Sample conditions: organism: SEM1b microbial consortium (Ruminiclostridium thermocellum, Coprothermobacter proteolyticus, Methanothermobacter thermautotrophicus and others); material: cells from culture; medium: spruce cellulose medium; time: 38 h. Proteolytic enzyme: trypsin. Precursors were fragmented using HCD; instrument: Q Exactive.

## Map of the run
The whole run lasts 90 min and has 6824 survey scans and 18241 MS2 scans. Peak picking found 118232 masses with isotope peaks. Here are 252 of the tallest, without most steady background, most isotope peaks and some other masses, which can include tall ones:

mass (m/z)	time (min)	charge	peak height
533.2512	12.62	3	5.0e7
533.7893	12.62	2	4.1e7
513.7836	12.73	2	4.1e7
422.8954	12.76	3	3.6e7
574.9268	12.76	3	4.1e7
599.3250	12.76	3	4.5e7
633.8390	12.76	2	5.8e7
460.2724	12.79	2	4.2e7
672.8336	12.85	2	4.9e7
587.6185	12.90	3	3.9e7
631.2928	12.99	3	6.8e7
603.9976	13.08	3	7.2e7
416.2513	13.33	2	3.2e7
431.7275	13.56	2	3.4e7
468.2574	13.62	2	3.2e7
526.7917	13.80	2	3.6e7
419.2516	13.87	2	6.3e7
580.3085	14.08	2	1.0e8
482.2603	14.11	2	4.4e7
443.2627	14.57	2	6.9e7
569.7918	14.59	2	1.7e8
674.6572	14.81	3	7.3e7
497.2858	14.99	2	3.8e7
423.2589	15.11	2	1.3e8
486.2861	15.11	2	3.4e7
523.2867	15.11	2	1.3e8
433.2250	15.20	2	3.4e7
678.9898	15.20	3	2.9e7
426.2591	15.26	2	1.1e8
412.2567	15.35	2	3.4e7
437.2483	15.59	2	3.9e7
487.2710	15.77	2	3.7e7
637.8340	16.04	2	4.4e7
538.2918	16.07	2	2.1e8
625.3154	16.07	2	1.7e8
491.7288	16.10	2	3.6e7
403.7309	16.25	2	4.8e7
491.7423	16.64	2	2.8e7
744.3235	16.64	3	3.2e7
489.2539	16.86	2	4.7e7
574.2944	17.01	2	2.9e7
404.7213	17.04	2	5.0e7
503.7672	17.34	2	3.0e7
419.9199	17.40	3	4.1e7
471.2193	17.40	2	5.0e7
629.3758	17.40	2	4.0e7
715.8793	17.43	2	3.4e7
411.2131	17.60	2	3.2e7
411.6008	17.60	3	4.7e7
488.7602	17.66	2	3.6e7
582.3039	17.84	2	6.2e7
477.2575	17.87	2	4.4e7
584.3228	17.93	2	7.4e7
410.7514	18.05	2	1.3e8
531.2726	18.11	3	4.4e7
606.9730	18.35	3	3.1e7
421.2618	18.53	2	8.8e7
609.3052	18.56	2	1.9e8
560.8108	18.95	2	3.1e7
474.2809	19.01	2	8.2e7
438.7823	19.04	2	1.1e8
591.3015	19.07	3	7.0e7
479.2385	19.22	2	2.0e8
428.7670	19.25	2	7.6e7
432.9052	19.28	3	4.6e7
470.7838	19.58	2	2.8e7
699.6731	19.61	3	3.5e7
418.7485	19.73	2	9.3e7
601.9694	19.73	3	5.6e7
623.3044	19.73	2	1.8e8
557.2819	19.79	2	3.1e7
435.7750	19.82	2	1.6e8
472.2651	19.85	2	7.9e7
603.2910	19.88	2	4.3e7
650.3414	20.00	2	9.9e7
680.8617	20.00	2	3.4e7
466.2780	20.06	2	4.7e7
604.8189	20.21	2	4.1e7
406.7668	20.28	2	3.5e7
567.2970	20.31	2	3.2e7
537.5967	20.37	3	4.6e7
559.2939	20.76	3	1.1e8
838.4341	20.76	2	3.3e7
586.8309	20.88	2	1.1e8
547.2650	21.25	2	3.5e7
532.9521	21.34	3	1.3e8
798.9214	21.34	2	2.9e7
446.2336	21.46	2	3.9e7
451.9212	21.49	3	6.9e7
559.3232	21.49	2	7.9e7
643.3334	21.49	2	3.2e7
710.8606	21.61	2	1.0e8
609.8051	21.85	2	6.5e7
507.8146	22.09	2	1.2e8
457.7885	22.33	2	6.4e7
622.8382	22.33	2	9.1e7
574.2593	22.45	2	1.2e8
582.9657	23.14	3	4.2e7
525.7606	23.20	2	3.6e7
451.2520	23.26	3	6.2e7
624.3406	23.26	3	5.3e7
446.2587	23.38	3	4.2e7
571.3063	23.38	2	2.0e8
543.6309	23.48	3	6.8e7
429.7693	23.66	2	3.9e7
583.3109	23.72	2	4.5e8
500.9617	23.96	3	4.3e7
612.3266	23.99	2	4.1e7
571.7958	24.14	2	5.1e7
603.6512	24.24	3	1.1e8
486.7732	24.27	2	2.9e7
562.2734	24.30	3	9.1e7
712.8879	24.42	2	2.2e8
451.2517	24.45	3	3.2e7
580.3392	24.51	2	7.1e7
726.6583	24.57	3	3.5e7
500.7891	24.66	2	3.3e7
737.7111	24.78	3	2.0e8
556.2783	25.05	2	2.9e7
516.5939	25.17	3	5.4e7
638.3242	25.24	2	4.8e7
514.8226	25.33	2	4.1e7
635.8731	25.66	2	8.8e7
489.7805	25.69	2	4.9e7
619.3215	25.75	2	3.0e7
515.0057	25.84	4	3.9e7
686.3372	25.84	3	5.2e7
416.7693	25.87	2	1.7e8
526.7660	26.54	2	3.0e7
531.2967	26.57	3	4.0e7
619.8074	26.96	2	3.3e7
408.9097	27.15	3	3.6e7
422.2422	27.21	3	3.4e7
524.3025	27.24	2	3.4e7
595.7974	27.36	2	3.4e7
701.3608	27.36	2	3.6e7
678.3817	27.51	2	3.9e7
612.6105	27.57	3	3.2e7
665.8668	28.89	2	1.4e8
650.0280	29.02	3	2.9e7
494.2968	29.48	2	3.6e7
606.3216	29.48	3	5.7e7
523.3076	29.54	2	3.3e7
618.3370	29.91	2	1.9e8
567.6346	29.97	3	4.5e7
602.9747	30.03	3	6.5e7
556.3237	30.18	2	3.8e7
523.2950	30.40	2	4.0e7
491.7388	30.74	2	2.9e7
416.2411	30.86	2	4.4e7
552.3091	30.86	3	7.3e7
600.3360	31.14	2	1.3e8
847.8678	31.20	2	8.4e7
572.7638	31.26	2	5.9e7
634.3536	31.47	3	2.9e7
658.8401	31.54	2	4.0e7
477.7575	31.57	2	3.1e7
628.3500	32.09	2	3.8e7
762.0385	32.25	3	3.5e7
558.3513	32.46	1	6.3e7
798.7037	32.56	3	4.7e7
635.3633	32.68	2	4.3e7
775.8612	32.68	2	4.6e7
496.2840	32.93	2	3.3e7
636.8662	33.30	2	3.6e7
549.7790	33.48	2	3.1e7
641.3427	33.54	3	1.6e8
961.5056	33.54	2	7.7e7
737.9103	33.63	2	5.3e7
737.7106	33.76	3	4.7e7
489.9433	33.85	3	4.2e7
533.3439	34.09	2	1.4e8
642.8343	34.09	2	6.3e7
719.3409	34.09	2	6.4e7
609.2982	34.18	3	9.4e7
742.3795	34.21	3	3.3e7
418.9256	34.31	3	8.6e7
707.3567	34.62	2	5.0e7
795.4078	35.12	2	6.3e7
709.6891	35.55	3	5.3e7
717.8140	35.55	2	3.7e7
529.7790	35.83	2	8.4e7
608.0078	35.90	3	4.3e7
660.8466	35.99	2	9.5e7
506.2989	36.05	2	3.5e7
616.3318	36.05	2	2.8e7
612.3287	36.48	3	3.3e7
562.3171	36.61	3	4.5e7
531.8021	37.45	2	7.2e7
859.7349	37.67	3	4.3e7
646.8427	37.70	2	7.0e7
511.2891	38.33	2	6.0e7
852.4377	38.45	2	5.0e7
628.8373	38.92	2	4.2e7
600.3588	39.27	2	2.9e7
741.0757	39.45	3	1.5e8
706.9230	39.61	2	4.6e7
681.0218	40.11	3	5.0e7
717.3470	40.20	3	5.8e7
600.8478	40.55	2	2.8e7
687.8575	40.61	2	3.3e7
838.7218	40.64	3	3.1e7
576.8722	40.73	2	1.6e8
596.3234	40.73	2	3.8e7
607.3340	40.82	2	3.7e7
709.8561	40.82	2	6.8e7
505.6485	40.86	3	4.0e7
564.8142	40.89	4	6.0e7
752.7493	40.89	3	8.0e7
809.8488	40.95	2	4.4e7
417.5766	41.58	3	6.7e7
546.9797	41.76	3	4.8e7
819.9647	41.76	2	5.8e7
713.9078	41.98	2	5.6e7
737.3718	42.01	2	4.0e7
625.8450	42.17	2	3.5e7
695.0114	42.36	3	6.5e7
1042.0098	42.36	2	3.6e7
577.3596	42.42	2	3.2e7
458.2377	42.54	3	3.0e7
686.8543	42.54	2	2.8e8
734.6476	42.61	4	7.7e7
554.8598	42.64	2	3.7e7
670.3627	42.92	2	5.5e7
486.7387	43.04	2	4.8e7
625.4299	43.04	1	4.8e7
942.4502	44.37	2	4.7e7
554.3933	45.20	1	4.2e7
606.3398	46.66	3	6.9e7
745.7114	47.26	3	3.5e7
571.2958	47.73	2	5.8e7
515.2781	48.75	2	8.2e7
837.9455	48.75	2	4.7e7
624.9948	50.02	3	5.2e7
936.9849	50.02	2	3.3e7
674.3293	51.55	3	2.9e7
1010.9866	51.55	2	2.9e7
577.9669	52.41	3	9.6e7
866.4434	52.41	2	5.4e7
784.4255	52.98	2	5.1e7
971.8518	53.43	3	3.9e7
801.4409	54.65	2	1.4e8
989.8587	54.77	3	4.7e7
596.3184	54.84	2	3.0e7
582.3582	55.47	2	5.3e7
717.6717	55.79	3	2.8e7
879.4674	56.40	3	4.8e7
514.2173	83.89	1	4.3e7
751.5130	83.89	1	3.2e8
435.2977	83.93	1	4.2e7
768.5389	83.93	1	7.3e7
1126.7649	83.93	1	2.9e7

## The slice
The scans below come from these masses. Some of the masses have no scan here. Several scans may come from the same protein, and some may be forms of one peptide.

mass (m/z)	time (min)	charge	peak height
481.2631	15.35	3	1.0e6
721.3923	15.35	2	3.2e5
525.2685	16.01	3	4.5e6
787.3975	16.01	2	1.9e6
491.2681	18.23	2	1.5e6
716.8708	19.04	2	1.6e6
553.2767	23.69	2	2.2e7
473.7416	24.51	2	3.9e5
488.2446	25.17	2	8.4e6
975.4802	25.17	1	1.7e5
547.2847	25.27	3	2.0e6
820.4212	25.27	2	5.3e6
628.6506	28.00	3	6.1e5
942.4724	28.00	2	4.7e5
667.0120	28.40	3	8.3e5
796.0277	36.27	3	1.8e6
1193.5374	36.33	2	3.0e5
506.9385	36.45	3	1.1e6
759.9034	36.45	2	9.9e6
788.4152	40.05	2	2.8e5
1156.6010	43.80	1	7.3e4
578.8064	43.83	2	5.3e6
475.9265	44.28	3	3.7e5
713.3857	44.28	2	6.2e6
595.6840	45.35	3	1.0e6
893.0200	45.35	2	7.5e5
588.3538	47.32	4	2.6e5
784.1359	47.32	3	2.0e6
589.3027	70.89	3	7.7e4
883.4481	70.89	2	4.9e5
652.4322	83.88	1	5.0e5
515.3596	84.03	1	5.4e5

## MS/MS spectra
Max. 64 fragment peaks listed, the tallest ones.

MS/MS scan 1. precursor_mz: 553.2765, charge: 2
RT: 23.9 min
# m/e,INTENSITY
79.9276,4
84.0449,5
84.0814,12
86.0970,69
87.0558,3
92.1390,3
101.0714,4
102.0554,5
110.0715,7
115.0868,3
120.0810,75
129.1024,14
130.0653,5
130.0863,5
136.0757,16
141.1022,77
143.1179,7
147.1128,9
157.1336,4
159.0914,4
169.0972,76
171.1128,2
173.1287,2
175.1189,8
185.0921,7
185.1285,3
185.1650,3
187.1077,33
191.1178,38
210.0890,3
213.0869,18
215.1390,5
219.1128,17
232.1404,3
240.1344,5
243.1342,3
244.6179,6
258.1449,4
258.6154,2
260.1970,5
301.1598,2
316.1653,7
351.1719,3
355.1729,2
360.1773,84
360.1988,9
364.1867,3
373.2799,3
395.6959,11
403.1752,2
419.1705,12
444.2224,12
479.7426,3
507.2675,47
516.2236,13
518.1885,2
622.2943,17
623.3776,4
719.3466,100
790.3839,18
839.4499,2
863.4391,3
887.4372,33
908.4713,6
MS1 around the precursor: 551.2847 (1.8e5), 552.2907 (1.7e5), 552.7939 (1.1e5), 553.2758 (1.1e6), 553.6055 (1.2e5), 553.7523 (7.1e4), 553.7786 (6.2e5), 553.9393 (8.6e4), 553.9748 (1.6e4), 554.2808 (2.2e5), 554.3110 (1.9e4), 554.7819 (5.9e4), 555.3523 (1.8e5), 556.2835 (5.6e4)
Fragment annotation: 175.12 y1 | 232.14 y2 | 360.20 y4 | 507.27 y5 | 622.29 y6 | 719.35 y7 | 360.18 y7++ | 790.38 y8 | 395.70 y8++ | 887.44 y9 | 444.22 y9++ | 479.74 y10++ | 219.11 b2 | 316.17 b3 | 351.17 y7-H2O++ | 191.12 a2 | 141.10 int. AP-CO | 169.10 int. AP | 185.09 int. PD-CO | 213.09 int. PD | 240.13 int. APA | 120.08 F immonium
Best match: FAPAPDFGAGR
Match confidence: 0.99

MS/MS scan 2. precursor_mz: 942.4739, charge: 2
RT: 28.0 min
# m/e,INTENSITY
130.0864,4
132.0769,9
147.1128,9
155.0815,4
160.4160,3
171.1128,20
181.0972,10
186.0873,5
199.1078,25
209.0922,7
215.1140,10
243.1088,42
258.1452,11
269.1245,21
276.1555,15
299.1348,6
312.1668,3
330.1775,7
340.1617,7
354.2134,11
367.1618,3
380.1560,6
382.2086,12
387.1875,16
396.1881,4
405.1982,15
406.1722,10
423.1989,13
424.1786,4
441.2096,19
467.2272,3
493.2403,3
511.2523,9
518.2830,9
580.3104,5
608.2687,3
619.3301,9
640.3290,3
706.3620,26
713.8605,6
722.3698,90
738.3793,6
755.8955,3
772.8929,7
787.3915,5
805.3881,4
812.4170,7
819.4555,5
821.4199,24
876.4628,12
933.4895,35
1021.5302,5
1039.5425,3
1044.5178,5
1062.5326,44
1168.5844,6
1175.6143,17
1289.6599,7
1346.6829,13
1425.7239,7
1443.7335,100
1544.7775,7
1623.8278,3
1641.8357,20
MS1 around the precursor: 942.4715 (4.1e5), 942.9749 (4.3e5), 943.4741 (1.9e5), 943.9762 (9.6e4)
Fragment annotation: 147.11 y1 | 276.16 y2 | 405.20 y3 | 518.28 y4 | 619.33 y5 | 706.36 y6 | 876.46 y8 | 933.49 y9 | 1062.53 y10 | 1175.61 y11 | 1289.66 y12 | 1346.68 y13 | 1443.73 y14 | 722.37 y14++ | 1544.78 y15 | 772.89 y15++ | 1641.84 y16 | 821.42 y16++ | 243.11 b3 | 340.16 b4 | 441.21 b5 | 130.09 y1-NH3 | 258.15 y2-H2O | 387.19 y3-H2O | 1044.52 y10-H2O | 1425.72 y14-H2O | 713.86 y14-NH3++ | 1623.83 y16-H2O | 812.42 y16-H2O++ | 423.20 b5-H2O | 424.18 b5-NH3 | 805.39 b9-NH3 | 215.11 a3 | 312.17 a4 | 155.08 int. PG | 171.11 int. GI | 181.10 int. PT-H2O | 186.09 int. GQ | 199.11 int. PT | 269.12 int. PGN | 382.21 int. PGNI | 467.23 int. PTPGN | 511.25 int. PGNIE | 580.31 int. PTPGNI
Best match: GGQPTPGNIEGGISTIEEK
Match confidence: 0.99

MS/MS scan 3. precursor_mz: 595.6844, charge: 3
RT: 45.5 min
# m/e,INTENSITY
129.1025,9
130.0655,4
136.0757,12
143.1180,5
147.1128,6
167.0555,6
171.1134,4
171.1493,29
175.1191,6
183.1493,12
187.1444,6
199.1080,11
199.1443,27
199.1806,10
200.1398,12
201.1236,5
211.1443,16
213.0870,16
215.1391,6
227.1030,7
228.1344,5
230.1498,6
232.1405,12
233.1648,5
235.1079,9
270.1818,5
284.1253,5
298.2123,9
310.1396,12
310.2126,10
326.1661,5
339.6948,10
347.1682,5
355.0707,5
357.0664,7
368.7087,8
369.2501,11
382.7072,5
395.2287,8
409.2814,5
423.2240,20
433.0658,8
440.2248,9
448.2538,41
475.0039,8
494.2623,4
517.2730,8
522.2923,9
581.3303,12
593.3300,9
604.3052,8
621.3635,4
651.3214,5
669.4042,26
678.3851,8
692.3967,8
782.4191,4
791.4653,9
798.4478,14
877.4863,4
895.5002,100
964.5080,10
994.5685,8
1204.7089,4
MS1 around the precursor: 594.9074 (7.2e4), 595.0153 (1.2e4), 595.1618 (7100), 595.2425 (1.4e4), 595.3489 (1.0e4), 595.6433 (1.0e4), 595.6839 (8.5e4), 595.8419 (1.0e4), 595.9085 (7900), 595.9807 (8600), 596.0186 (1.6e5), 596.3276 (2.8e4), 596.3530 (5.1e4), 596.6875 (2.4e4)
Fragment annotation: 669.40 y6 | 798.45 y7 | 895.50 y8 | 448.25 y8++ | 994.57 y9 | 1204.71 y11 | 199.14 b2 | 298.21 b3 | 369.25 b4 | 581.33 b6 | 678.39 b7 | 791.47 b8 | 877.49 y8-H2O | 171.15 a2 | 143.12 int. VA-CO | 171.11 int. VA | 183.15 int. PL-CO | 199.11 int. PE-CO | 200.14 int. NL-CO | 211.14 int. PL | 213.09 int. PD | 227.10 int. PE | 228.13 int. NL | 270.18 int. VVA | 284.13 int. APD | 310.14 int. PDP | 310.21 int. PLV | 423.22 int. PDPL | 440.22 int. PEGR | 522.29 int. PDPLV | 593.33 int. PLVPEG | 651.32 int. PEGRPN
Best match: VVVAPDPLVPEGRPNLL
Match confidence: 0.99

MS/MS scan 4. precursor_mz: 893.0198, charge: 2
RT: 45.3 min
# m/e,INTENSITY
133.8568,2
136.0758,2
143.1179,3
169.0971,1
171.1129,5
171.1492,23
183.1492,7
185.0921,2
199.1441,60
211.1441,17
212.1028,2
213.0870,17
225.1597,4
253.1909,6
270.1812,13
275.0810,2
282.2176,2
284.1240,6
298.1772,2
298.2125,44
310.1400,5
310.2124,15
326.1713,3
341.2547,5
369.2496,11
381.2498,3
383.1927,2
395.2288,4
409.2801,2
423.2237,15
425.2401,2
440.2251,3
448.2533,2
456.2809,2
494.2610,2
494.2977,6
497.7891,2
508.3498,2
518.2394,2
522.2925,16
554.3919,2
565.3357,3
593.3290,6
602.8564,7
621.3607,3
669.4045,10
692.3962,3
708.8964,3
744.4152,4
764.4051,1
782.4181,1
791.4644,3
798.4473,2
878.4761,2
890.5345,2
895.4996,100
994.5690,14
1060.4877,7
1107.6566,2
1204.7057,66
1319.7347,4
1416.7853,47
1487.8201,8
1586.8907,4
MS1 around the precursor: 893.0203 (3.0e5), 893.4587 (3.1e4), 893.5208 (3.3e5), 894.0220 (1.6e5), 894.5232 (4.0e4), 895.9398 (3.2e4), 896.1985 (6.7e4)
The same neutral mass as scan 3, at another charge and at about the same time. Shared peaks include scan 3's b4, b8, y6, y7, y8, y8++, y9 and y11.
Fragment annotation: 456.28 y4 | 669.40 y6 | 798.45 y7 | 895.50 y8 | 448.25 y8++ | 994.57 y9 | 497.79 y9++ | 1107.66 y10 | 1204.71 y11 | 602.86 y11++ | 1319.73 y12 | 1416.79 y13 | 708.90 y13++ | 1487.82 y14 | 744.42 y14++ | 1586.89 y15 | 199.14 b2 | 298.21 b3 | 369.25 b4 | 791.46 b8 | 890.53 b9 | 878.48 y8-NH3 | 171.15 a2 | 341.25 a4 | 143.12 int. VA-CO | 169.10 int. AP | 171.11 int. VA | 183.15 int. PL-CO | 185.09 int. PD-CO | 211.14 int. PL | 212.10 int. PN | 213.09 int. PD | 270.18 int. VVA | 284.12 int. APD | 310.14 int. PDP | 310.21 int. PLV | 326.17 int. DPL | 383.19 int. VAPD | 423.22 int. PDPL | 425.24 int. DPLV | 440.23 int. PEGR | 522.29 int. PDPLV | 593.33 int. PLVPEG
Best match: VVVAPDPLVPEGRPNLL
Match confidence: 0.99

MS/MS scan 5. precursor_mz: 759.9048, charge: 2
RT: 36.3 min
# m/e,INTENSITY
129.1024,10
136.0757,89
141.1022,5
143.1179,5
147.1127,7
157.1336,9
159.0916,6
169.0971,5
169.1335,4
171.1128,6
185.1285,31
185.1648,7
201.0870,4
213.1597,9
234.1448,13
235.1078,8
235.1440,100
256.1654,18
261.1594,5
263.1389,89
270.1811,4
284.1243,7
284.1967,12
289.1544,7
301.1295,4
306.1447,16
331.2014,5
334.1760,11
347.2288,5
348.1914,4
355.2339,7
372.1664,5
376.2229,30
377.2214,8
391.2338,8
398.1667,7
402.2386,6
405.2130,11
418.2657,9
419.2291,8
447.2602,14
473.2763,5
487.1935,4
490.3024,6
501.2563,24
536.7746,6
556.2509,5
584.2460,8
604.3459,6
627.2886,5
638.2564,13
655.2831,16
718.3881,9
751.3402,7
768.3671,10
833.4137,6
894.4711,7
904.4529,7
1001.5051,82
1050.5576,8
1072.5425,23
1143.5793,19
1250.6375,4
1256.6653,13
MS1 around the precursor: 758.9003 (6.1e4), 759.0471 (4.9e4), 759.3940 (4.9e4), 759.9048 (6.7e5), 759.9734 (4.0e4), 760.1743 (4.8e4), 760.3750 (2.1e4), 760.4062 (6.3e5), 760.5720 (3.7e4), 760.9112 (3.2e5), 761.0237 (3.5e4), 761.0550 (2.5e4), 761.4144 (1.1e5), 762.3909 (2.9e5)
Fragment annotation: 147.11 y1 | 234.14 y2 | 347.23 y3 | 418.27 y4 | 604.35 y5 | 718.39 y6 | 833.41 y7 | 904.45 y8 | 1001.51 y9 | 501.26 y9++ | 1072.54 y10 | 536.77 y10++ | 1143.58 y11 | 1256.67 y12 | 263.14 b2 | 376.22 b3 | 447.26 b4 | 129.10 y1-H2O | 235.14 a2 | 141.10 int. AP-CO | 157.13 int. LA-CO | 169.10 int. AP | 185.13 int. LA | 185.16 int. VL-CO | 213.16 int. VL | 256.17 int. LAA | 284.12 int. PAD | 284.20 int. VLA | 301.13 int. NW | 355.23 int. VLAA | 372.17 int. NWA | 398.17 int. PADN | 487.19 int. ADNW | 584.25 int. PADNW | 655.28 int. PADNWA | 136.08 Y immonium | 159.09 W immonium
Best match: YVLAAPADNWAISK
Match confidence: 0.99

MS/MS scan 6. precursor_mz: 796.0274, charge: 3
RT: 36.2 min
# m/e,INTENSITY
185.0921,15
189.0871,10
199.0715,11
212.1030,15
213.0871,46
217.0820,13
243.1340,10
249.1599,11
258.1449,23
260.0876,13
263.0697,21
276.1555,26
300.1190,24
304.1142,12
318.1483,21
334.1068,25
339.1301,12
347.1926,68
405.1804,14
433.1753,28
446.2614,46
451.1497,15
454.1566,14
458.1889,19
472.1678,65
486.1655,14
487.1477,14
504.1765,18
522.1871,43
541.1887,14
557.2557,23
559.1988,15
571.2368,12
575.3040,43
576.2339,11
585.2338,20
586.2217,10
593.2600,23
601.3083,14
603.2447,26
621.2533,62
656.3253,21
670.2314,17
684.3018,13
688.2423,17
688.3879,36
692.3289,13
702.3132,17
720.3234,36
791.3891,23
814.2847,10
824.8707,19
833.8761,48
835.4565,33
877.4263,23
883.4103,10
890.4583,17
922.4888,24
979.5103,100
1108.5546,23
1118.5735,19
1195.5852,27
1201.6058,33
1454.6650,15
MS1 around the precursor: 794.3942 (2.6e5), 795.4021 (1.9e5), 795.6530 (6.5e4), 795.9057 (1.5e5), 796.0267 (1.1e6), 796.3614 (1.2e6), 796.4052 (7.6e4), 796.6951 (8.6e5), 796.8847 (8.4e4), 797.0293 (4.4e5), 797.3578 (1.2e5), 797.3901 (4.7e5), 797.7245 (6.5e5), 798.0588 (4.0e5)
Fragment annotation: 276.16 y2 | 347.19 y3 | 446.26 y4 | 575.30 y5 | 688.39 y6 | 835.46 y7 | 922.49 y8 | 979.51 y9 | 1108.55 y10 | 1195.59 y11 | 1454.67 y14 | 833.88 y16++ | 883.41 y17++ | 189.09 b2 | 304.11 b3 | 451.15 b4 | 522.19 b5 | 621.25 b6 | 720.32 b7 | 258.14 y2-H2O | 824.87 y16-H2O++ | 458.19 b5-CH4SO | 504.18 b5-H2O | 557.26 b6-CH4SO | 603.24 b6-H2O | 656.33 b7-CH4SO | 702.31 b7-H2O | 593.26 a6 | 692.33 a7 | 185.09 int. PD-CO | 199.07 int. TD-H2O | 213.09 int. PD | 217.08 int. TD | 243.13 int. IE | 260.09 int. DSG | 263.07 int. DM[Oxidation] | 300.12 int. PDS | 318.15 int. M[Oxidation]AV | 334.11 int. DM[Oxidation]A | 433.18 int. DM[Oxidation]AV | 472.17 int. PDSGD | 559.20 int. PDSGDS
Best match: STDM[Oxidation]AVVPDSGDSEGSFIEVAEK
Match confidence: 0.99

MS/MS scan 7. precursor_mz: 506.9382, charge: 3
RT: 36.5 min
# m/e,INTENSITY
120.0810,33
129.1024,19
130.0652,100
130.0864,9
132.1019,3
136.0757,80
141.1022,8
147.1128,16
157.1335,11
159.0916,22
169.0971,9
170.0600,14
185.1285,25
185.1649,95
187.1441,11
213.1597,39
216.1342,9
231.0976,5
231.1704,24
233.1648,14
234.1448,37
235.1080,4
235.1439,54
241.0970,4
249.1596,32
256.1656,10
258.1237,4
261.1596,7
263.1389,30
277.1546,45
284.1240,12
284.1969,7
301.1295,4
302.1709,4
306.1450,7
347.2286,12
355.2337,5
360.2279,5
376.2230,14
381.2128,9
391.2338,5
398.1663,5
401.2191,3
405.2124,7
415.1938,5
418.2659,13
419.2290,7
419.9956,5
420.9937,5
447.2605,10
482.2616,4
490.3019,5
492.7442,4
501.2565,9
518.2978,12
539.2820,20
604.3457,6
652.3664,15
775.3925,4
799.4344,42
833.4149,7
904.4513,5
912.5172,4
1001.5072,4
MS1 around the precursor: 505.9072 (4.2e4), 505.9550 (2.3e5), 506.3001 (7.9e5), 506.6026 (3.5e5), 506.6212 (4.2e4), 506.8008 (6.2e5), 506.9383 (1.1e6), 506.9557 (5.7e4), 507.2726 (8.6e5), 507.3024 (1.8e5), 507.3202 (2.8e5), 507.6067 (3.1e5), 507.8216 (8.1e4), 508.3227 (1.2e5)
Same neutral mass as scan 5, at another charge and at about the same time. Recurring here: that scan's y2, y3, y4, y5, y7, y8, y9 and y9++.
Fragment annotation: 147.11 y1 | 234.14 y2 | 347.23 y3 | 418.27 y4 | 604.35 y5 | 833.41 y7 | 904.45 y8 | 1001.51 y9 | 501.26 y9++ | 263.14 b2 | 376.22 b3 | 447.26 b4 | 518.30 b5 | 129.10 y1-H2O | 130.09 y1-NH3 | 216.13 y2-H2O | 492.74 y9-NH3++ | 235.14 a2 | 490.30 a5 | 256.17 int. LAA | 284.12 int. PAD | 284.20 int. VLA | 355.23 int. VLAA | 398.17 int. PADN | 136.08 Y immonium | 159.09 W immonium
Best match: YVLAAPADNWAISK
Match confidence: 0.99
Probable second peptide in the scan: VIFLGTFSK (2+, m/z 506.30): 213.16 b2 | 360.23 b3 | 381.21 y3 | 482.26 y4 | 539.28 y5 | 652.37 y6 | 799.43 y7 | 912.52 y8

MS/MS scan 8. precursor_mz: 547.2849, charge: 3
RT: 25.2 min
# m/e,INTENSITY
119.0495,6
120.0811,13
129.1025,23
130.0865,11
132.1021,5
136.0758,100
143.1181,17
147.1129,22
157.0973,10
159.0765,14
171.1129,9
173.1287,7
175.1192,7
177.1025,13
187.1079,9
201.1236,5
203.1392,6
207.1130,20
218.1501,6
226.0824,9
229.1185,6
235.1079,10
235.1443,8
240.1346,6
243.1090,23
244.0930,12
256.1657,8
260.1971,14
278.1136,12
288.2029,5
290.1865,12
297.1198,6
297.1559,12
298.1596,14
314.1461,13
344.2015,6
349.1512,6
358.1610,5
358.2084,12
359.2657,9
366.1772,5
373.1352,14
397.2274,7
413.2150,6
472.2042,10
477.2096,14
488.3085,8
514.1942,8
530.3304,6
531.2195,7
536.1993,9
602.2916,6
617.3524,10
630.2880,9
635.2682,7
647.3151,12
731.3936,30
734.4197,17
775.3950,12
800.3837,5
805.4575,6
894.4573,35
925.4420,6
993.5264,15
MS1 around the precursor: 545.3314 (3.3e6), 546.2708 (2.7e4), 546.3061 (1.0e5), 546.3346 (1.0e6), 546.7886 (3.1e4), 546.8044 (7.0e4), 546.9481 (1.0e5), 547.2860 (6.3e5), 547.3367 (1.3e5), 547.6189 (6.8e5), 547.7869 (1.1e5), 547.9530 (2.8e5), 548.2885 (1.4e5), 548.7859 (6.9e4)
Fragment annotation: 147.11 y1 | 260.20 y2 | 359.27 y3 | 488.31 y4 | 617.35 y5 | 731.39 y6 | 894.46 y7 | 993.53 y8 | 235.11 b2 | 349.15 b3 | 477.21 b4 | 647.32 b6 | 129.10 y1-H2O | 130.09 y1-NH3 | 531.22 b5-NH3 | 630.29 b6-NH3 | 207.11 a2 | 143.12 int. AV-CO | 171.11 int. AV | 201.12 int. EV-CO | 226.08 int. NE-H2O | 229.12 int. EV | 243.11 int. NQ | 244.09 int. NE | 278.11 int. YN | 314.15 int. NQA | 358.16 int. EEV | 373.14 int. NEE | 413.22 int. NQAV | 472.20 int. NEEV | 536.20 int. YNEE | 136.08 Y immonium
Best match: AYNQAVVYNEEVIK
Match confidence: 0.99

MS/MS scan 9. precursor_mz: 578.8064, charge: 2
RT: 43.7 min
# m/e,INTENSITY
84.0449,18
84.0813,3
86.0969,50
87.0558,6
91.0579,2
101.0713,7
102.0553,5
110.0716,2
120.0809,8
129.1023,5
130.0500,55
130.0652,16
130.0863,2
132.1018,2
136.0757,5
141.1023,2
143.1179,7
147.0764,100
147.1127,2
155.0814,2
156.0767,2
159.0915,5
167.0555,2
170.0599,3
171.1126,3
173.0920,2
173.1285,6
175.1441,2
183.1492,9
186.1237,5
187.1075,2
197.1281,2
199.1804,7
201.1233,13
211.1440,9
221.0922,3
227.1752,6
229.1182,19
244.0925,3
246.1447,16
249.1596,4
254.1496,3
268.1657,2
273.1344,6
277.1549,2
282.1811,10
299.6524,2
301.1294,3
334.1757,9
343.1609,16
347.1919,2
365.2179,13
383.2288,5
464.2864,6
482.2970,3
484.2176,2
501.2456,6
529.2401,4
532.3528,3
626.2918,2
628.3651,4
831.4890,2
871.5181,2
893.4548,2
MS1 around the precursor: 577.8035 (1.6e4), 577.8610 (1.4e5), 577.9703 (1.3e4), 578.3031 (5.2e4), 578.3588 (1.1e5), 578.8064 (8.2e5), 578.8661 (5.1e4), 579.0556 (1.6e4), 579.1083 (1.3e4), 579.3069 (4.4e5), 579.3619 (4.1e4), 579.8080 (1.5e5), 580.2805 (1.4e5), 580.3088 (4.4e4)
Fragment annotation: 147.08 y1 | 246.14 y2 | 347.19 y3 | 628.37 y6 | 229.12 b2 | 343.16 b3 | 529.24 b4 | 626.29 b5 | 130.05 y1-NH3 | 893.45 b8-H2O | 201.12 a2 | 501.25 a4 | 155.08 int. AT-H2O | 173.09 int. AT | 183.15 int. PL-CO | 211.14 int. PL | 244.09 int. EN | 273.13 int. NW-CO | 282.18 int. PLA | 301.13 int. NW | 383.23 int. PLAT | 482.30 int. PLATV | 84.04 E-H2O immonium | 86.10 L/I immonium | 87.06 N immonium | 101.07 Q immonium | 102.06 E immonium | 159.09 W immonium
Best match: VENWPLATVQ
Match confidence: 0.99

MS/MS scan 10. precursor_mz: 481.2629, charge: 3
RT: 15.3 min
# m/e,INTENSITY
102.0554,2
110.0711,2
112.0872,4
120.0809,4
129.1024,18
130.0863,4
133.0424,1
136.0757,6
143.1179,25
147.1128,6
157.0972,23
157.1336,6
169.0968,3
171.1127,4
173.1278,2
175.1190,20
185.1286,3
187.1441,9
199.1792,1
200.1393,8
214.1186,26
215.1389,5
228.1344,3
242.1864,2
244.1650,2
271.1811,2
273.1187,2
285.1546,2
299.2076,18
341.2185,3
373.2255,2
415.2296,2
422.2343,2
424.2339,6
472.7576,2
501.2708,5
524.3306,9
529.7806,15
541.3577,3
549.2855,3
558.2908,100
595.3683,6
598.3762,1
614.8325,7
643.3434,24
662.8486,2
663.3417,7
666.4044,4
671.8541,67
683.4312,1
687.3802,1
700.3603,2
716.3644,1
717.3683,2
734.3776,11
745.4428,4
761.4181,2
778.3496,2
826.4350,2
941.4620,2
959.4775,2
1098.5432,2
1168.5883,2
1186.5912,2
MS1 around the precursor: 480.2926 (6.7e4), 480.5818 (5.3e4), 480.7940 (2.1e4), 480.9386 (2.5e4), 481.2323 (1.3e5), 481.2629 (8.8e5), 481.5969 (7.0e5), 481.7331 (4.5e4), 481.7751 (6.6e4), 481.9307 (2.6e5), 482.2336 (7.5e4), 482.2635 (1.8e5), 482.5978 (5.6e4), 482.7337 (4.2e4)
Fragment annotation: 175.12 y1 | 541.36 y4 | 271.18 y4++ | 683.43 y6 | 422.23 y7++ | 472.76 y8++ | 501.27 y9++ | 529.78 y10++ | 558.29 y11++ | 614.83 y12++ | 643.34 y13++ | 671.85 y14++ | 157.10 b2 | 214.12 b3 | 524.33 y4-NH3 | 595.37 y5-NH3 | 666.40 y6-NH3 | 826.44 y7-NH3 | 1098.54 y11-NH3 | 549.29 y11-H2O++ | 662.85 y14-H2O++ | 663.34 y14-NH3++ | 129.10 a2 | 143.12 int. GI-CO | 169.10 int. AP | 171.11 int. GI | 228.13 int. GGI | 273.12 int. GGGT | 285.15 int. GGIG | 112.09 R-NH3 immonium | 133.04 C(cam) immonium
Best match: VGGIGGGTC[Carbamidomethyl]AAPLRR
Match confidence: 0.99

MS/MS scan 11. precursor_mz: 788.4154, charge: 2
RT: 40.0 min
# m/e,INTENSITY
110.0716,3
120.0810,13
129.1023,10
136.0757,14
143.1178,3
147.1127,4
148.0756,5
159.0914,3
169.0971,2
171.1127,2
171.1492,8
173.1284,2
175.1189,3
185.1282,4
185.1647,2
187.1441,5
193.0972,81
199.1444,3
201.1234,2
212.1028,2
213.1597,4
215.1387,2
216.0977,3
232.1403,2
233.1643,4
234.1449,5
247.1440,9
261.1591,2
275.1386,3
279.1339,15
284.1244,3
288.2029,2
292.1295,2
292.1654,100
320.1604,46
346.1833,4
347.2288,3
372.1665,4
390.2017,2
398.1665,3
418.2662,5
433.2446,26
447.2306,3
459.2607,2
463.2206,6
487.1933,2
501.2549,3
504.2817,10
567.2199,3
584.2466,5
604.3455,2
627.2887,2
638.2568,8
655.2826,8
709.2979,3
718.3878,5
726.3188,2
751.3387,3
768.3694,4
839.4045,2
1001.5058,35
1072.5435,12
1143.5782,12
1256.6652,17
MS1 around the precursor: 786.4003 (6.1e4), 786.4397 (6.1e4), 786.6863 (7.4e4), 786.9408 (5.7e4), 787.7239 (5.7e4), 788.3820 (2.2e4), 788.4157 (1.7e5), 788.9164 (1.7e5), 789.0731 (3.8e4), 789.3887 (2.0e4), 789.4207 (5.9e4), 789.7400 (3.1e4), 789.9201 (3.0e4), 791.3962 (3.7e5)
Compared with scan 5, this peptide measures about 57.02 Da heavier. The peaks in common include scan 5's y4, y5, y6, y9, y9++, y10, y11 and y12. Moved by the same mass: scan 5's b2 to 320.16, b3 to 433.24, b4 to 504.28.
Fragment annotation: 147.11 y1 | 234.14 y2 | 347.23 y3 | 418.27 y4 | 604.35 y5 | 718.39 y6 | 1001.51 y9 | 501.25 y9++ | 1072.54 y10 | 1143.58 y11 | 1256.67 y12 | 320.16 b2 | 433.24 b3 | 504.28 b4 | 129.10 y1-H2O | 193.10 a1 | 292.17 a2 | 169.10 int. AP | 173.13 int. IS-CO | 185.13 int. LA | 185.16 int. VL-CO | 201.12 int. IS | 213.16 int. VL | 284.12 int. PAD | 372.17 int. NWA | 398.17 int. PADN | 487.19 int. ADNW | 584.25 int. PADNW | 655.28 int. PADNWA | 136.08 Y immonium | 159.09 W immonium
Best match: [Carbamidomethyl]-YVLAAPADNWAISK
Match confidence: 0.70

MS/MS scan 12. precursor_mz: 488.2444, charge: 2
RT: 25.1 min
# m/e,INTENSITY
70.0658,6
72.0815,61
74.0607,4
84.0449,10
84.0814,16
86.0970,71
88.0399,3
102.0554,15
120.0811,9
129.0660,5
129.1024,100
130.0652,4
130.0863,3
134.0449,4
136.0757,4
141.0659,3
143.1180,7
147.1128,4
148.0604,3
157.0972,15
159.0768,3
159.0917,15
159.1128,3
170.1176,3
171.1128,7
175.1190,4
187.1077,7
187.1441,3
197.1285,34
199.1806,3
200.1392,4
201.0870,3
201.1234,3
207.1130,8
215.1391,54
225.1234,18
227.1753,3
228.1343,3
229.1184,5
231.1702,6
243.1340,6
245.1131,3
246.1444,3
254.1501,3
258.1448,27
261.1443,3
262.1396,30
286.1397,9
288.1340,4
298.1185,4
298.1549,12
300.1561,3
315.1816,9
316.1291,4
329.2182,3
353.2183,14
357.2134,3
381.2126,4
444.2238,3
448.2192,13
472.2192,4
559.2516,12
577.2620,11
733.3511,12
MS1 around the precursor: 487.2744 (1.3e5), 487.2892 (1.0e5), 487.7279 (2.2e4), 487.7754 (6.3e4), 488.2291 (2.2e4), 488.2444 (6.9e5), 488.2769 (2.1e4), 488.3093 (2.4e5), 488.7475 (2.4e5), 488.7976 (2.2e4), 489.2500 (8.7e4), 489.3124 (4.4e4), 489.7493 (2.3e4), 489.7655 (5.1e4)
Fragment annotation: 134.04 y1 | 262.14 y2 | 448.22 y3 | 577.26 y4 | 733.35 y6 | 243.13 b2 | 300.16 b3 | 245.11 y2-NH3 | 559.25 y4-H2O | 225.12 b2-H2O | 381.21 b4-H2O | 102.06 a1 | 215.14 a2 | 129.10 int. GV-CO | 143.12 int. LG-CO | 157.10 int. GV | 171.11 int. LG | 201.12 int. VE-CO | 229.12 int. VE | 286.14 int. GVE | 288.13 int. EW-CO | 298.12 int. EW-H2O | 315.18 int. WK | 316.13 int. EW | 444.22 int. EWK | 472.22 int. GVEW | 72.08 V immonium | 84.04 E-H2O immonium | 84.08 K-NH3 immonium | 86.10 L/I immonium | 88.04 D immonium | 159.09 W immonium
Best match: ELGVEWKD
Match confidence: 0.99

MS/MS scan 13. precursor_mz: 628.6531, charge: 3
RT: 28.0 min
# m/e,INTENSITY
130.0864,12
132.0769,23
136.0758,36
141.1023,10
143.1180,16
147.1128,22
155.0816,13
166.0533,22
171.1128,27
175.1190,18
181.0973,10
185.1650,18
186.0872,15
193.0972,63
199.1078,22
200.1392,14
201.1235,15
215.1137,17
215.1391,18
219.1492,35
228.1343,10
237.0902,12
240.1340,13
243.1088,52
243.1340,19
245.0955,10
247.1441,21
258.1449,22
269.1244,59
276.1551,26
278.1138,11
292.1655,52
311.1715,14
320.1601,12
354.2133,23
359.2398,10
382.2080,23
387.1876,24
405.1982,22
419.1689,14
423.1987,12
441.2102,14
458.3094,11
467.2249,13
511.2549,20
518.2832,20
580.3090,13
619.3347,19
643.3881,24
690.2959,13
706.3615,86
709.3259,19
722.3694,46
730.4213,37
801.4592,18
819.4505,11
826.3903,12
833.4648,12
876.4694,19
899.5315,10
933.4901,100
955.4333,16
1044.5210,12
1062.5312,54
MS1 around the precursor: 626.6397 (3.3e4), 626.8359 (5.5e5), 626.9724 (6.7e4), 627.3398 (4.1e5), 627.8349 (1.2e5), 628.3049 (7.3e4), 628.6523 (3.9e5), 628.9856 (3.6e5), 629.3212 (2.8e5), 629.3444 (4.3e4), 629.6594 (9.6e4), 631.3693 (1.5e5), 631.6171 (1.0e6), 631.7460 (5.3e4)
Same neutral mass as scan 2, in a different charge state and at about the same time. Recurring here: scan 2's y3, y4, y5, y6, y8, y9, y10 and y14++.
Fragment annotation: 147.11 y1 | 276.16 y2 | 405.20 y3 | 518.28 y4 | 619.33 y5 | 706.36 y6 | 819.45 y7 | 876.47 y8 | 933.49 y9 | 1062.53 y10 | 722.37 y14++ | 243.11 b3 | 441.21 b5 | 709.33 b8 | 130.09 y1-NH3 | 258.14 y2-H2O | 387.19 y3-H2O | 1044.52 y10-H2O | 423.20 b5-H2O | 215.11 a3 | 143.12 int. GI-CO | 155.08 int. PG | 171.11 int. GI | 181.10 int. PT-H2O | 186.09 int. GQ | 199.11 int. PT | 200.14 int. NI-CO | 201.12 int. IS | 215.14 int. TI | 228.13 int. NI | 243.13 int. IE | 269.12 int. PGN | 382.21 int. PGNI | 467.22 int. PTPGN | 511.25 int. PGNIE | 580.31 int. PTPGNI
Best match: GGQPTPGNIEGGISTIEEK
Match confidence: 0.99

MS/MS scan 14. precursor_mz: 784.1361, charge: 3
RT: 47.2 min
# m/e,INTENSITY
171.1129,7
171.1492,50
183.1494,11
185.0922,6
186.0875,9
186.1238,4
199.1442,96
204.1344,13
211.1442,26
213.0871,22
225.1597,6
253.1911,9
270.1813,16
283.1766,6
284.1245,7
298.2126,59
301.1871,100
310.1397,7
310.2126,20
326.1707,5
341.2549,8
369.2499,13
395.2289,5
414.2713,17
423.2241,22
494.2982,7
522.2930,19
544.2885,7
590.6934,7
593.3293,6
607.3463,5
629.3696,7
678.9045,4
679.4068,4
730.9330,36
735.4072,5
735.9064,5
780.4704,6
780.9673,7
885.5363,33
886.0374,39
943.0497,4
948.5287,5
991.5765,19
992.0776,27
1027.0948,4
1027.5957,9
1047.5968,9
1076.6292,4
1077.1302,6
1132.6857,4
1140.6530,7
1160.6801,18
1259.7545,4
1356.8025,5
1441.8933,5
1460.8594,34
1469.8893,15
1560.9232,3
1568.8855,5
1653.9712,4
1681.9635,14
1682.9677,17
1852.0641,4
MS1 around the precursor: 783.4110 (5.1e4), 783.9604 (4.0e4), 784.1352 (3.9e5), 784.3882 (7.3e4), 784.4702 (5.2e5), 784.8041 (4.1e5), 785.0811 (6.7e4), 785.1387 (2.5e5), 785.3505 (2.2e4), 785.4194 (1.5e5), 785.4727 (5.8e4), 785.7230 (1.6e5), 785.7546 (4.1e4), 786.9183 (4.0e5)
Compared with scan 3, this peptide measures about 565.36 Da heavier. Shared peaks include that scan's b2, b3 and b4. Moved by the same mass, divided by the ion's charge: scan 3's y8 to 1460.86 (y14 here), y8++ to 730.93 (y14++ here).
Fragment annotation: 204.13 y2 | 301.19 y3 | 414.27 y4 | 1460.86 y14 | 730.93 y14++ | 780.47 y15++ | 885.54 y17++ | 943.05 y18++ | 991.58 y19++ | 1027.09 y20++ | 1076.63 y21++ | 199.14 b2 | 298.21 b3 | 369.25 b4 | 186.12 y2-H2O | 283.18 y3-H2O | 171.15 a2 | 341.25 a4 | 171.11 int. VA | 183.15 int. PL-CO | 185.09 int. PD-CO | 211.14 int. PL | 213.09 int. PD | 270.18 int. VVA | 284.12 int. APD | 310.14 int. PDP | 310.21 int. PLV | 326.17 int. DPL | 423.22 int. PDPL | 522.29 int. PDPLV | 593.33 int. PLVPEG | 780.97 y15++ iso1 | 886.04 y17++ iso1 | 992.08 y19++ iso1 | 1027.60 y20++ iso1 | 1077.13 y21++ iso1
Best match: VVVAPDPLVPEGRPNLLAVLPGK
Match confidence: 0.90

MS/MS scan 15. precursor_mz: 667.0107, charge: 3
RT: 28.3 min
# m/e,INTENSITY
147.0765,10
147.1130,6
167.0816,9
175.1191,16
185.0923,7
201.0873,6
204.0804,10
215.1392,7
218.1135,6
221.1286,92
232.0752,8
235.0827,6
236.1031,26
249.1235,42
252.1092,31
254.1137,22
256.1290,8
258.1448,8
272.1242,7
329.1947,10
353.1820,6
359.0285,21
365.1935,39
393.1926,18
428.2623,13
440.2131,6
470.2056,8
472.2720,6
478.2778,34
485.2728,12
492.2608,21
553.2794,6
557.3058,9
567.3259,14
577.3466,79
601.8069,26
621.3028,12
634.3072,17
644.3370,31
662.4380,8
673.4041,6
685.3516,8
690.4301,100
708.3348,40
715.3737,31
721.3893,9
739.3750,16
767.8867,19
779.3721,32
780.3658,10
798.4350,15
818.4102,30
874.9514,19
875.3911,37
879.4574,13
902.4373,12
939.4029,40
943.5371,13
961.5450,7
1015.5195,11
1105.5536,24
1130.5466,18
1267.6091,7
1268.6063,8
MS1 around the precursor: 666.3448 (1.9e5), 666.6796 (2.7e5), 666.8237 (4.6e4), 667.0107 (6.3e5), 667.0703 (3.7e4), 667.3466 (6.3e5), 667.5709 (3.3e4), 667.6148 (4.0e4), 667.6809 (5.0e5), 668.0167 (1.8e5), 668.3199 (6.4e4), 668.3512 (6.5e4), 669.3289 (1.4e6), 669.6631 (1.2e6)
Fragment annotation: 175.12 y1 | 393.19 y3 | 492.26 y4 | 621.30 y5 | 708.33 y6 | 779.37 y7 | 939.40 y8 | 470.21 y8++ | 252.11 b2 | 365.19 b3 | 478.28 b4 | 577.35 b5 | 690.43 b6 | 961.55 b9 | 329.19 y3-CH4SO | 428.26 y4-CH4SO | 557.31 y5-CH4SO | 644.34 y6-CH4SO | 715.37 y7-CH4SO | 235.08 b2-NH3 | 673.40 b6-NH3 | 943.54 b9-H2O | 472.27 b9-H2O++ | 662.44 a6 | 167.08 int. PS-H2O | 185.09 int. PS | 204.08 int. C[Carbamidomethyl]A-CO | 232.08 int. C[Carbamidomethyl]A | 254.11 int. PSS-H2O | 272.12 int. PSS
Best match: NHLLVIPSSVC[Carbamidomethyl]ASEVAM[Oxidation]R
Match confidence: 0.99

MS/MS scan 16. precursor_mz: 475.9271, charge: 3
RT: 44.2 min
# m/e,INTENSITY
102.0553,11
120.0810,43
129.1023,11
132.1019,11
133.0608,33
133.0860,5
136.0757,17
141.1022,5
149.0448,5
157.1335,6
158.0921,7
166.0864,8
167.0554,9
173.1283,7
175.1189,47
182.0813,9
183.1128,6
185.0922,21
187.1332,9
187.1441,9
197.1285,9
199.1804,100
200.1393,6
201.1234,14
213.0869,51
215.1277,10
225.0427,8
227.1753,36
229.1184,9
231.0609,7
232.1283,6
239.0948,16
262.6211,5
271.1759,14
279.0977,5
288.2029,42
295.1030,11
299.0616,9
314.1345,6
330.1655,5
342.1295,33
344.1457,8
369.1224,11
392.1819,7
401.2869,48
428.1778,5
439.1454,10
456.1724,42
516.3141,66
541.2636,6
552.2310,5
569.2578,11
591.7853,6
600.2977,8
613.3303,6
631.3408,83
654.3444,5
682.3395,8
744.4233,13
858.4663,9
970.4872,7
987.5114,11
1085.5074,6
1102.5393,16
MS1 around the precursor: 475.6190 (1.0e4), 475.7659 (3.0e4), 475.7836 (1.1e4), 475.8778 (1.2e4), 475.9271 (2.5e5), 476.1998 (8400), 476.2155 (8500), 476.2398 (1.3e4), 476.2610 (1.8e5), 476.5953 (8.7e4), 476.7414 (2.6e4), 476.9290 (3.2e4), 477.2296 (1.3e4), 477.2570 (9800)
Fragment annotation: 175.12 y1 | 288.20 y2 | 401.29 y3 | 516.31 y4 | 631.34 y5 | 744.42 y6 | 858.47 y7 | 987.51 y8 | 1102.54 y9 | 600.30 y10++ | 227.18 b2 | 682.34 b6 | 158.09 y1-NH3 | 271.18 y2-NH3 | 613.33 y5-H2O | 970.49 y8-NH3 | 1085.51 y9-NH3 | 591.79 y10-NH3++ | 199.18 a2 | 654.34 a6 | 185.09 int. PD-CO | 201.12 int. LD-CO | 213.09 int. PD | 229.12 int. LD | 231.06 int. DD | 342.13 int. PDE | 344.15 int. LDD | 456.17 int. PDEN | 569.26 int. PDENL | 102.06 E immonium
Best match: ILPDENLDDILR
Match confidence: 0.99

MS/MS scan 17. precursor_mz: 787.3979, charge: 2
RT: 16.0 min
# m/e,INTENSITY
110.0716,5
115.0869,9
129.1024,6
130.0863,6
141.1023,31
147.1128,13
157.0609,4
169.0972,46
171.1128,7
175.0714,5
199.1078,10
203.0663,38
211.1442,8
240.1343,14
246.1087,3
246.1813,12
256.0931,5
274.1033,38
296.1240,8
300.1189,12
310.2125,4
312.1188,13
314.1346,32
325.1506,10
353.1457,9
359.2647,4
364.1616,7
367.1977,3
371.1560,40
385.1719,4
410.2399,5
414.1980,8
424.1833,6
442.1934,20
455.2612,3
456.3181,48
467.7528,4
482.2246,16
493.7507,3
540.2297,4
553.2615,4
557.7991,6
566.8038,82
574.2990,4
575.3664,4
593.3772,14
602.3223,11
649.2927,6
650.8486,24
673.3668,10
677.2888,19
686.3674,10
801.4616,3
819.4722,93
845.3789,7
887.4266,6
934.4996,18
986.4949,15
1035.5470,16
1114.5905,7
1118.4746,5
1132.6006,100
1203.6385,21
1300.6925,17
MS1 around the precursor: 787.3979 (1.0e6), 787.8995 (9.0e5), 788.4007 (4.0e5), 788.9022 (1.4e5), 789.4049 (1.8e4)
Fragment annotation: 147.11 y1 | 246.18 y2 | 359.26 y3 | 456.32 y4 | 593.38 y5 | 819.47 y7 | 410.24 y7++ | 934.50 y8 | 467.75 y8++ | 1035.55 y9 | 1132.60 y10 | 566.80 y10++ | 1203.64 y11 | 602.32 y11++ | 1300.69 y12 | 650.85 y12++ | 686.37 y13++ | 203.07 b2 | 274.10 b3 | 371.16 b4 | 442.19 b5 | 1118.47 b11 | 129.10 y1-H2O | 130.09 y1-NH3 | 801.46 y7-H2O | 1114.59 y10-H2O | 557.80 y10-H2O++ | 256.09 b3-H2O | 353.15 b4-H2O | 424.18 b5-H2O | 175.07 a2 | 246.11 a3 | 414.20 a5 | 141.10 int. AP-CO | 169.10 int. AP | 171.11 int. PT-CO | 199.11 int. PT | 211.14 int. PL | 240.13 int. APA | 296.12 int. PTD-H2O | 310.21 int. PLV | 314.13 int. PTD | 364.16 int. PEH | 367.20 int. PAPT | 385.17 int. APTD | 482.22 int. PAPTD | 540.23 int. PTDPE | 574.30 int. PEHPL | 673.37 int. PEHPLV | 677.29 int. PTDPEH | 110.07 H immonium
Best match: SDAPAPTDPEHPLVK
Match confidence: 0.99

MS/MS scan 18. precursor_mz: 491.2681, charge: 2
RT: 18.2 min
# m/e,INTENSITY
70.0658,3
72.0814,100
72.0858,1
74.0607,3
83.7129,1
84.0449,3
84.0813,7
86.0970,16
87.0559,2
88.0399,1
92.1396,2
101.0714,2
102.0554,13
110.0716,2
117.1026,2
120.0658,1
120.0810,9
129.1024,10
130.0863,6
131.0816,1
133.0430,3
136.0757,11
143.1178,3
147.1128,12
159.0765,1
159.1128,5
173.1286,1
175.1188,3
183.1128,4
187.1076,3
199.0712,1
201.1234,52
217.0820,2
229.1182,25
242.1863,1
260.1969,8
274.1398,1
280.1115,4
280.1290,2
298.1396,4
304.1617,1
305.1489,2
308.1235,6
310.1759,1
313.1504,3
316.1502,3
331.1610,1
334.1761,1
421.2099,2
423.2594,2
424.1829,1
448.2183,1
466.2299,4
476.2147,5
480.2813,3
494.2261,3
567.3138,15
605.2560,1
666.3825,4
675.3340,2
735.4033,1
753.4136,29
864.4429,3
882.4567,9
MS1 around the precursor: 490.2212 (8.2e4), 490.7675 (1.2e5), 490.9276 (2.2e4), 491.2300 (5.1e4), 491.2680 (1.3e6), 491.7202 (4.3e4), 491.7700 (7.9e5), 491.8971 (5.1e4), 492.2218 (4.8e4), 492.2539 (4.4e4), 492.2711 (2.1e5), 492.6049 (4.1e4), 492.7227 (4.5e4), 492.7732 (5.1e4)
Fragment annotation: 147.11 y1 | 260.20 y2 | 423.26 y3 | 480.28 y4 | 567.31 y5 | 666.38 y6 | 753.41 y7 | 882.46 y8 | 229.12 b2 | 316.15 b3 | 129.10 y1-H2O | 130.09 y1-NH3 | 242.19 y2-H2O | 735.40 y7-H2O | 864.44 y8-H2O | 298.14 b3-H2O | 201.12 a2 | 159.11 int. SV-CO | 187.11 int. SV | 199.07 int. ES-H2O | 217.08 int. ES | 274.14 int. SVS | 308.12 int. SGY | 331.16 int. SVSG | 334.18 int. GYI | 421.21 int. SGYI | 72.08 V immonium | 84.04 E-H2O immonium | 84.08 K-NH3 immonium | 86.10 L/I immonium | 102.06 E immonium | 136.08 Y immonium
Best match: VESVSGYIK
Match confidence: 0.99

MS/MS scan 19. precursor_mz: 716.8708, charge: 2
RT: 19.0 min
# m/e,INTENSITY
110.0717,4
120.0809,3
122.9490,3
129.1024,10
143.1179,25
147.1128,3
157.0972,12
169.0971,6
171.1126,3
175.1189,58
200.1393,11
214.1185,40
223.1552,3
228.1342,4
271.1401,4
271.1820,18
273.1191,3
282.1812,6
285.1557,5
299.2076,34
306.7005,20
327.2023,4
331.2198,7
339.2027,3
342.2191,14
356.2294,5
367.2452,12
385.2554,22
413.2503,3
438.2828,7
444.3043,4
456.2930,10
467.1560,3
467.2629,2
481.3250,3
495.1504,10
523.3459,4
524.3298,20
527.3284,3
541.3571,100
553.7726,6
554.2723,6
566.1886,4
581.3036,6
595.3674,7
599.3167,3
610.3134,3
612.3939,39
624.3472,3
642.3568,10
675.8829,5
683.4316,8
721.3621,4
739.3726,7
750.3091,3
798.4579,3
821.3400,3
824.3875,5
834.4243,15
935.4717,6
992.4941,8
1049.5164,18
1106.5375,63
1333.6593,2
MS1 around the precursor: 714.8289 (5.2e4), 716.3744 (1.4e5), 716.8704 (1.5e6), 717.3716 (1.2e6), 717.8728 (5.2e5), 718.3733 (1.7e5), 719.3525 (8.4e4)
Against scan 10, the neutral mass is about 9.04 Da lighter. The peaks in common include that scan's b2, b3, y1, y4 and y6. Shifted by that mass, divided by the ion's charge: scan 10's y11++ to 553.77, y12++ to 610.31.
Fragment annotation: 175.12 y1 | 331.22 y2 | 444.30 y3 | 541.36 y4 | 612.39 y5 | 683.43 y6 | 834.42 y7 | 935.47 y8 | 992.49 y9 | 1049.52 y10 | 1106.54 y11 | 553.77 y11++ | 610.31 y12++ | 1333.66 y14 | 157.10 b2 | 214.12 b3 | 327.20 b4 | 599.32 b8 | 750.31 b9 | 821.34 b10 | 523.35 y4-H2O | 524.33 y4-NH3 | 595.37 y5-NH3 | 581.30 b8-H2O | 129.10 a2 | 299.21 a4 | 143.12 int. GI-CO | 169.10 int. AP | 171.11 int. GI | 228.13 int. GGI | 273.12 int. GGGT | 282.18 int. APL | 285.16 int. GGIG | 367.25 int. PLR | 438.28 int. APLR | 554.27 y11++ iso1
Best match: VGGIGGGTC[Trioxidation]AAPLRR
Match confidence: 0.90

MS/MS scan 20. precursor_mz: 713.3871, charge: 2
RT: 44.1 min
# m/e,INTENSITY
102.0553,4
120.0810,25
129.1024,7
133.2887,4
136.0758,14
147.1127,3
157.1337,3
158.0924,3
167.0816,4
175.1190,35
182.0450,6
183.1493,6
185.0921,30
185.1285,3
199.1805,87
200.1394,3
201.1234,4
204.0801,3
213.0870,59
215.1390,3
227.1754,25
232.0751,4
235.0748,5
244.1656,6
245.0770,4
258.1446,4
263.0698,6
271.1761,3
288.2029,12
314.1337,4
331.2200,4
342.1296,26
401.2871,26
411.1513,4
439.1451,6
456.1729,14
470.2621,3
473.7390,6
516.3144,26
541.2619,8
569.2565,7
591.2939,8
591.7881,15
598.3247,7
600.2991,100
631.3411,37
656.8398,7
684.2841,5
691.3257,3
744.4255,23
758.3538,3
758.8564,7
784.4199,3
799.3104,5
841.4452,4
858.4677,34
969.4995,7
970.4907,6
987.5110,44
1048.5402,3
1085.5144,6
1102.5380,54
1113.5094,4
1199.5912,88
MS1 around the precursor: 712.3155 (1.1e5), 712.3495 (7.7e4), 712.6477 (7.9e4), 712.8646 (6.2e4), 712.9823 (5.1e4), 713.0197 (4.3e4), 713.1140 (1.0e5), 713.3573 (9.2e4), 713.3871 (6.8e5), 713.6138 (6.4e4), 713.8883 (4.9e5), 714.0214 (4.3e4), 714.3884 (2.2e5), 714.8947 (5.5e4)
Same neutral mass as scan 16, at another charge and at about the same time. Shared peaks include that scan's y3, y4, y5, y6, y7, y8, y9 and y10++.
Fragment annotation: 175.12 y1 | 288.20 y2 | 401.29 y3 | 516.31 y4 | 631.34 y5 | 744.43 y6 | 858.47 y7 | 987.51 y8 | 1102.54 y9 | 1199.59 y10 | 600.30 y10++ | 656.84 y11++ | 227.18 b2 | 158.09 y1-NH3 | 271.18 y2-NH3 | 841.45 y7-NH3 | 969.50 y8-H2O | 970.49 y8-NH3 | 1085.51 y9-NH3 | 591.29 y10-H2O++ | 591.79 y10-NH3++ | 199.18 a2 | 185.09 int. PD-CO | 213.09 int. PD | 245.08 int. DE | 342.13 int. PDE | 456.17 int. PDEN | 569.26 int. PDENL | 684.28 int. PDENLD | 102.06 E immonium
Best match: ILPDENLDDILR
Match confidence: 0.99

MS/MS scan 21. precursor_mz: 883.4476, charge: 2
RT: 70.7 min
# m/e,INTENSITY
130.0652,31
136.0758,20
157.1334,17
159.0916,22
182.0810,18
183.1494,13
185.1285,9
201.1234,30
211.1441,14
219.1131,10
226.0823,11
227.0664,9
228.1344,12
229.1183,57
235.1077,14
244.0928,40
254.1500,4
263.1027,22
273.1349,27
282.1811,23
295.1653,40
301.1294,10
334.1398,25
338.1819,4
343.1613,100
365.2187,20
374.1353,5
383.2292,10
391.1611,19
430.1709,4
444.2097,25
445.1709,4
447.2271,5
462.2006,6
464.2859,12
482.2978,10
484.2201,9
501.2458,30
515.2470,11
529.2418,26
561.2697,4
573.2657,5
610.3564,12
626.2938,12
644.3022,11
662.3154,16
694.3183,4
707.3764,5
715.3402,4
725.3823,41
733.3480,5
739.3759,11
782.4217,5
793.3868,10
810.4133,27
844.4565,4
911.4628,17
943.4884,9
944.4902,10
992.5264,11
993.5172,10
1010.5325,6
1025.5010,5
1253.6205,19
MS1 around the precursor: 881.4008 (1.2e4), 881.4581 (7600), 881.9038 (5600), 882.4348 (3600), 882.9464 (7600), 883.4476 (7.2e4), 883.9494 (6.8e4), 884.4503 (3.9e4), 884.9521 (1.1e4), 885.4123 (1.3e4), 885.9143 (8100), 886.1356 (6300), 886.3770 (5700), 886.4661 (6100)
Relative to scan 9, this peptide measures about 609.28 Da heavier. Shared peaks include that scan's b2, b3, b4 and b5.
Fragment annotation: 182.08 y1 | 295.17 y2 | 229.12 b2 | 343.16 b3 | 529.24 b4 | 626.29 b5 | 739.38 b6 | 810.41 b7 | 911.46 b8 | 1010.53 b9 | 1253.62 b11 | 793.39 b7-NH3 | 992.53 b9-H2O | 201.12 a2 | 501.25 a4 | 782.42 a7 | 157.13 int. LA-CO | 183.15 int. PL-CO | 185.13 int. LA | 211.14 int. PL | 219.11 int. FA | 226.08 int. EN-H2O | 228.13 int. VQ | 235.11 int. DF-CO | 244.09 int. EN | 263.10 int. DF | 273.13 int. NW-CO | 282.18 int. PLA | 301.13 int. NW | 334.14 int. DFA | 383.23 int. PLAT | 391.16 int. QDF | 430.17 int. ENW | 444.21 int. TVQD | 447.23 int. DFAI | 462.20 int. QDFA | 482.30 int. PLATV | 610.36 int. PLATVQ | 136.08 Y immonium | 159.09 W immonium
Best match: VENWPLATVQDFAIY
Match confidence: 0.99

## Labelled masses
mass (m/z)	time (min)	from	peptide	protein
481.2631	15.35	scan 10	VGGIGGGTC[Carbamidomethyl]AAPLRR	Succinyl-diaminopimelate desuccinylase (B5Y767)
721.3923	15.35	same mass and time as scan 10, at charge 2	VGGIGGGTC[Carbamidomethyl]AAPLRR	Succinyl-diaminopimelate desuccinylase (B5Y767)
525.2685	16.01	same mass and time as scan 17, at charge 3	SDAPAPTDPEHPLVK	Succinyl-diaminopimelate desuccinylase (B5Y767)
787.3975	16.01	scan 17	SDAPAPTDPEHPLVK	Succinyl-diaminopimelate desuccinylase (B5Y767)
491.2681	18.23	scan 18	VESVSGYIK	CRISPR-associated RAMP protein Csx10 (A3DH31)
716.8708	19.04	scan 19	VGGIGGGTC[Trioxidation]AAPLRR	Succinyl-diaminopimelate desuccinylase (B5Y767)
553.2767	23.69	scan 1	FAPAPDFGAGR	Extracellular solute-binding protein family 1 (L7VLV4)
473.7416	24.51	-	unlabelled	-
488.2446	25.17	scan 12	ELGVEWKD	Extracellular solute-binding protein family 1 (L7VLV4)
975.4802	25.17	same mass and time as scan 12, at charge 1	ELGVEWKD	Extracellular solute-binding protein family 1 (L7VLV4)
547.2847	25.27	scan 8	AYNQAVVYNEEVIK	Extracellular solute-binding protein family 1 (L7VLV4)
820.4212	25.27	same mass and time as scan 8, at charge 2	AYNQAVVYNEEVIK	Extracellular solute-binding protein family 1 (L7VLV4)
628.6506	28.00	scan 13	GGQPTPGNIEGGISTIEEK	Altronate dehydratase (I4BXC7)
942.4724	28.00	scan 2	GGQPTPGNIEGGISTIEEK	Altronate dehydratase (I4BXC7)
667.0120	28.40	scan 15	NHLLVIPSSVC[Carbamidomethyl]ASEVAM[Oxidation]R	Altronate dehydratase (I4BXC7)
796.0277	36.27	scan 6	STDM[Oxidation]AVVPDSGDSEGSFIEVAEK	Succinyl-diaminopimelate desuccinylase (B5Y767)
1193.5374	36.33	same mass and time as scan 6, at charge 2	STDM[Oxidation]AVVPDSGDSEGSFIEVAEK	Succinyl-diaminopimelate desuccinylase (B5Y767)
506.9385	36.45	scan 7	YVLAAPADNWAISK	Extracellular solute-binding protein family 1 (L7VLV4)
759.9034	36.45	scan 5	YVLAAPADNWAISK	Extracellular solute-binding protein family 1 (L7VLV4)
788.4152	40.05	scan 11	[Carbamidomethyl]-YVLAAPADNWAISK (uncertain)	Extracellular solute-binding protein family 1 (L7VLV4), if the peptide is right
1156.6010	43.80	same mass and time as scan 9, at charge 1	VENWPLATVQ	Extracellular solute-binding protein family 1 (L7VLV4)
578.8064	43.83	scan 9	VENWPLATVQ	Extracellular solute-binding protein family 1 (L7VLV4)
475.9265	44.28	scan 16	ILPDENLDDILR	Succinyl-diaminopimelate desuccinylase (B5Y767)
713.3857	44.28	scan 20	ILPDENLDDILR	Succinyl-diaminopimelate desuccinylase (B5Y767)
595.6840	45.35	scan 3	VVVAPDPLVPEGRPNLL	Succinyl-diaminopimelate desuccinylase (B5Y767)
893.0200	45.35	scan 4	VVVAPDPLVPEGRPNLL	Succinyl-diaminopimelate desuccinylase (B5Y767)
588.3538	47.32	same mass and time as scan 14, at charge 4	VVVAPDPLVPEGRPNLLAVLPGK	Succinyl-diaminopimelate desuccinylase (B5Y767)
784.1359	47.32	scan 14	VVVAPDPLVPEGRPNLLAVLPGK	Succinyl-diaminopimelate desuccinylase (B5Y767)
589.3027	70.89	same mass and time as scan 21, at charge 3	VENWPLATVQDFAIY	Extracellular solute-binding protein family 1 (L7VLV4)
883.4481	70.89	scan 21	VENWPLATVQDFAIY	Extracellular solute-binding protein family 1 (L7VLV4)
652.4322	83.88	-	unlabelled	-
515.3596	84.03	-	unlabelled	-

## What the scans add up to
- Scans 1, 5, 7, 8, 9, 12 and 21: 6 peptides of Extracellular solute-binding protein family 1 (Cst_c04690, L7VLV4, Thermoclostridium stercorarium). These scans cover residues 175-188, 222-236, 324-348 and 468-475 of its 475 residues. Scan 11 may belong here too.
- Scans 2, 13 and 15: 2 peptides of Altronate dehydratase (Anamo_1325, I4BXC7, Acetomicrobium mobile). These scans cover residues 17-34 and 228-246 of its 385 residues.
- Scans 3, 4, 6, 10, 14, 16, 17, 19 and 20: 6 peptides of Succinyl-diaminopimelate desuccinylase (COPRO5265_0246, B5Y767, Coprothermobacter proteolyticus). These scans cover residues 58-80, 177-199, 284-295, 320-334 and 350-364 of its 406 residues.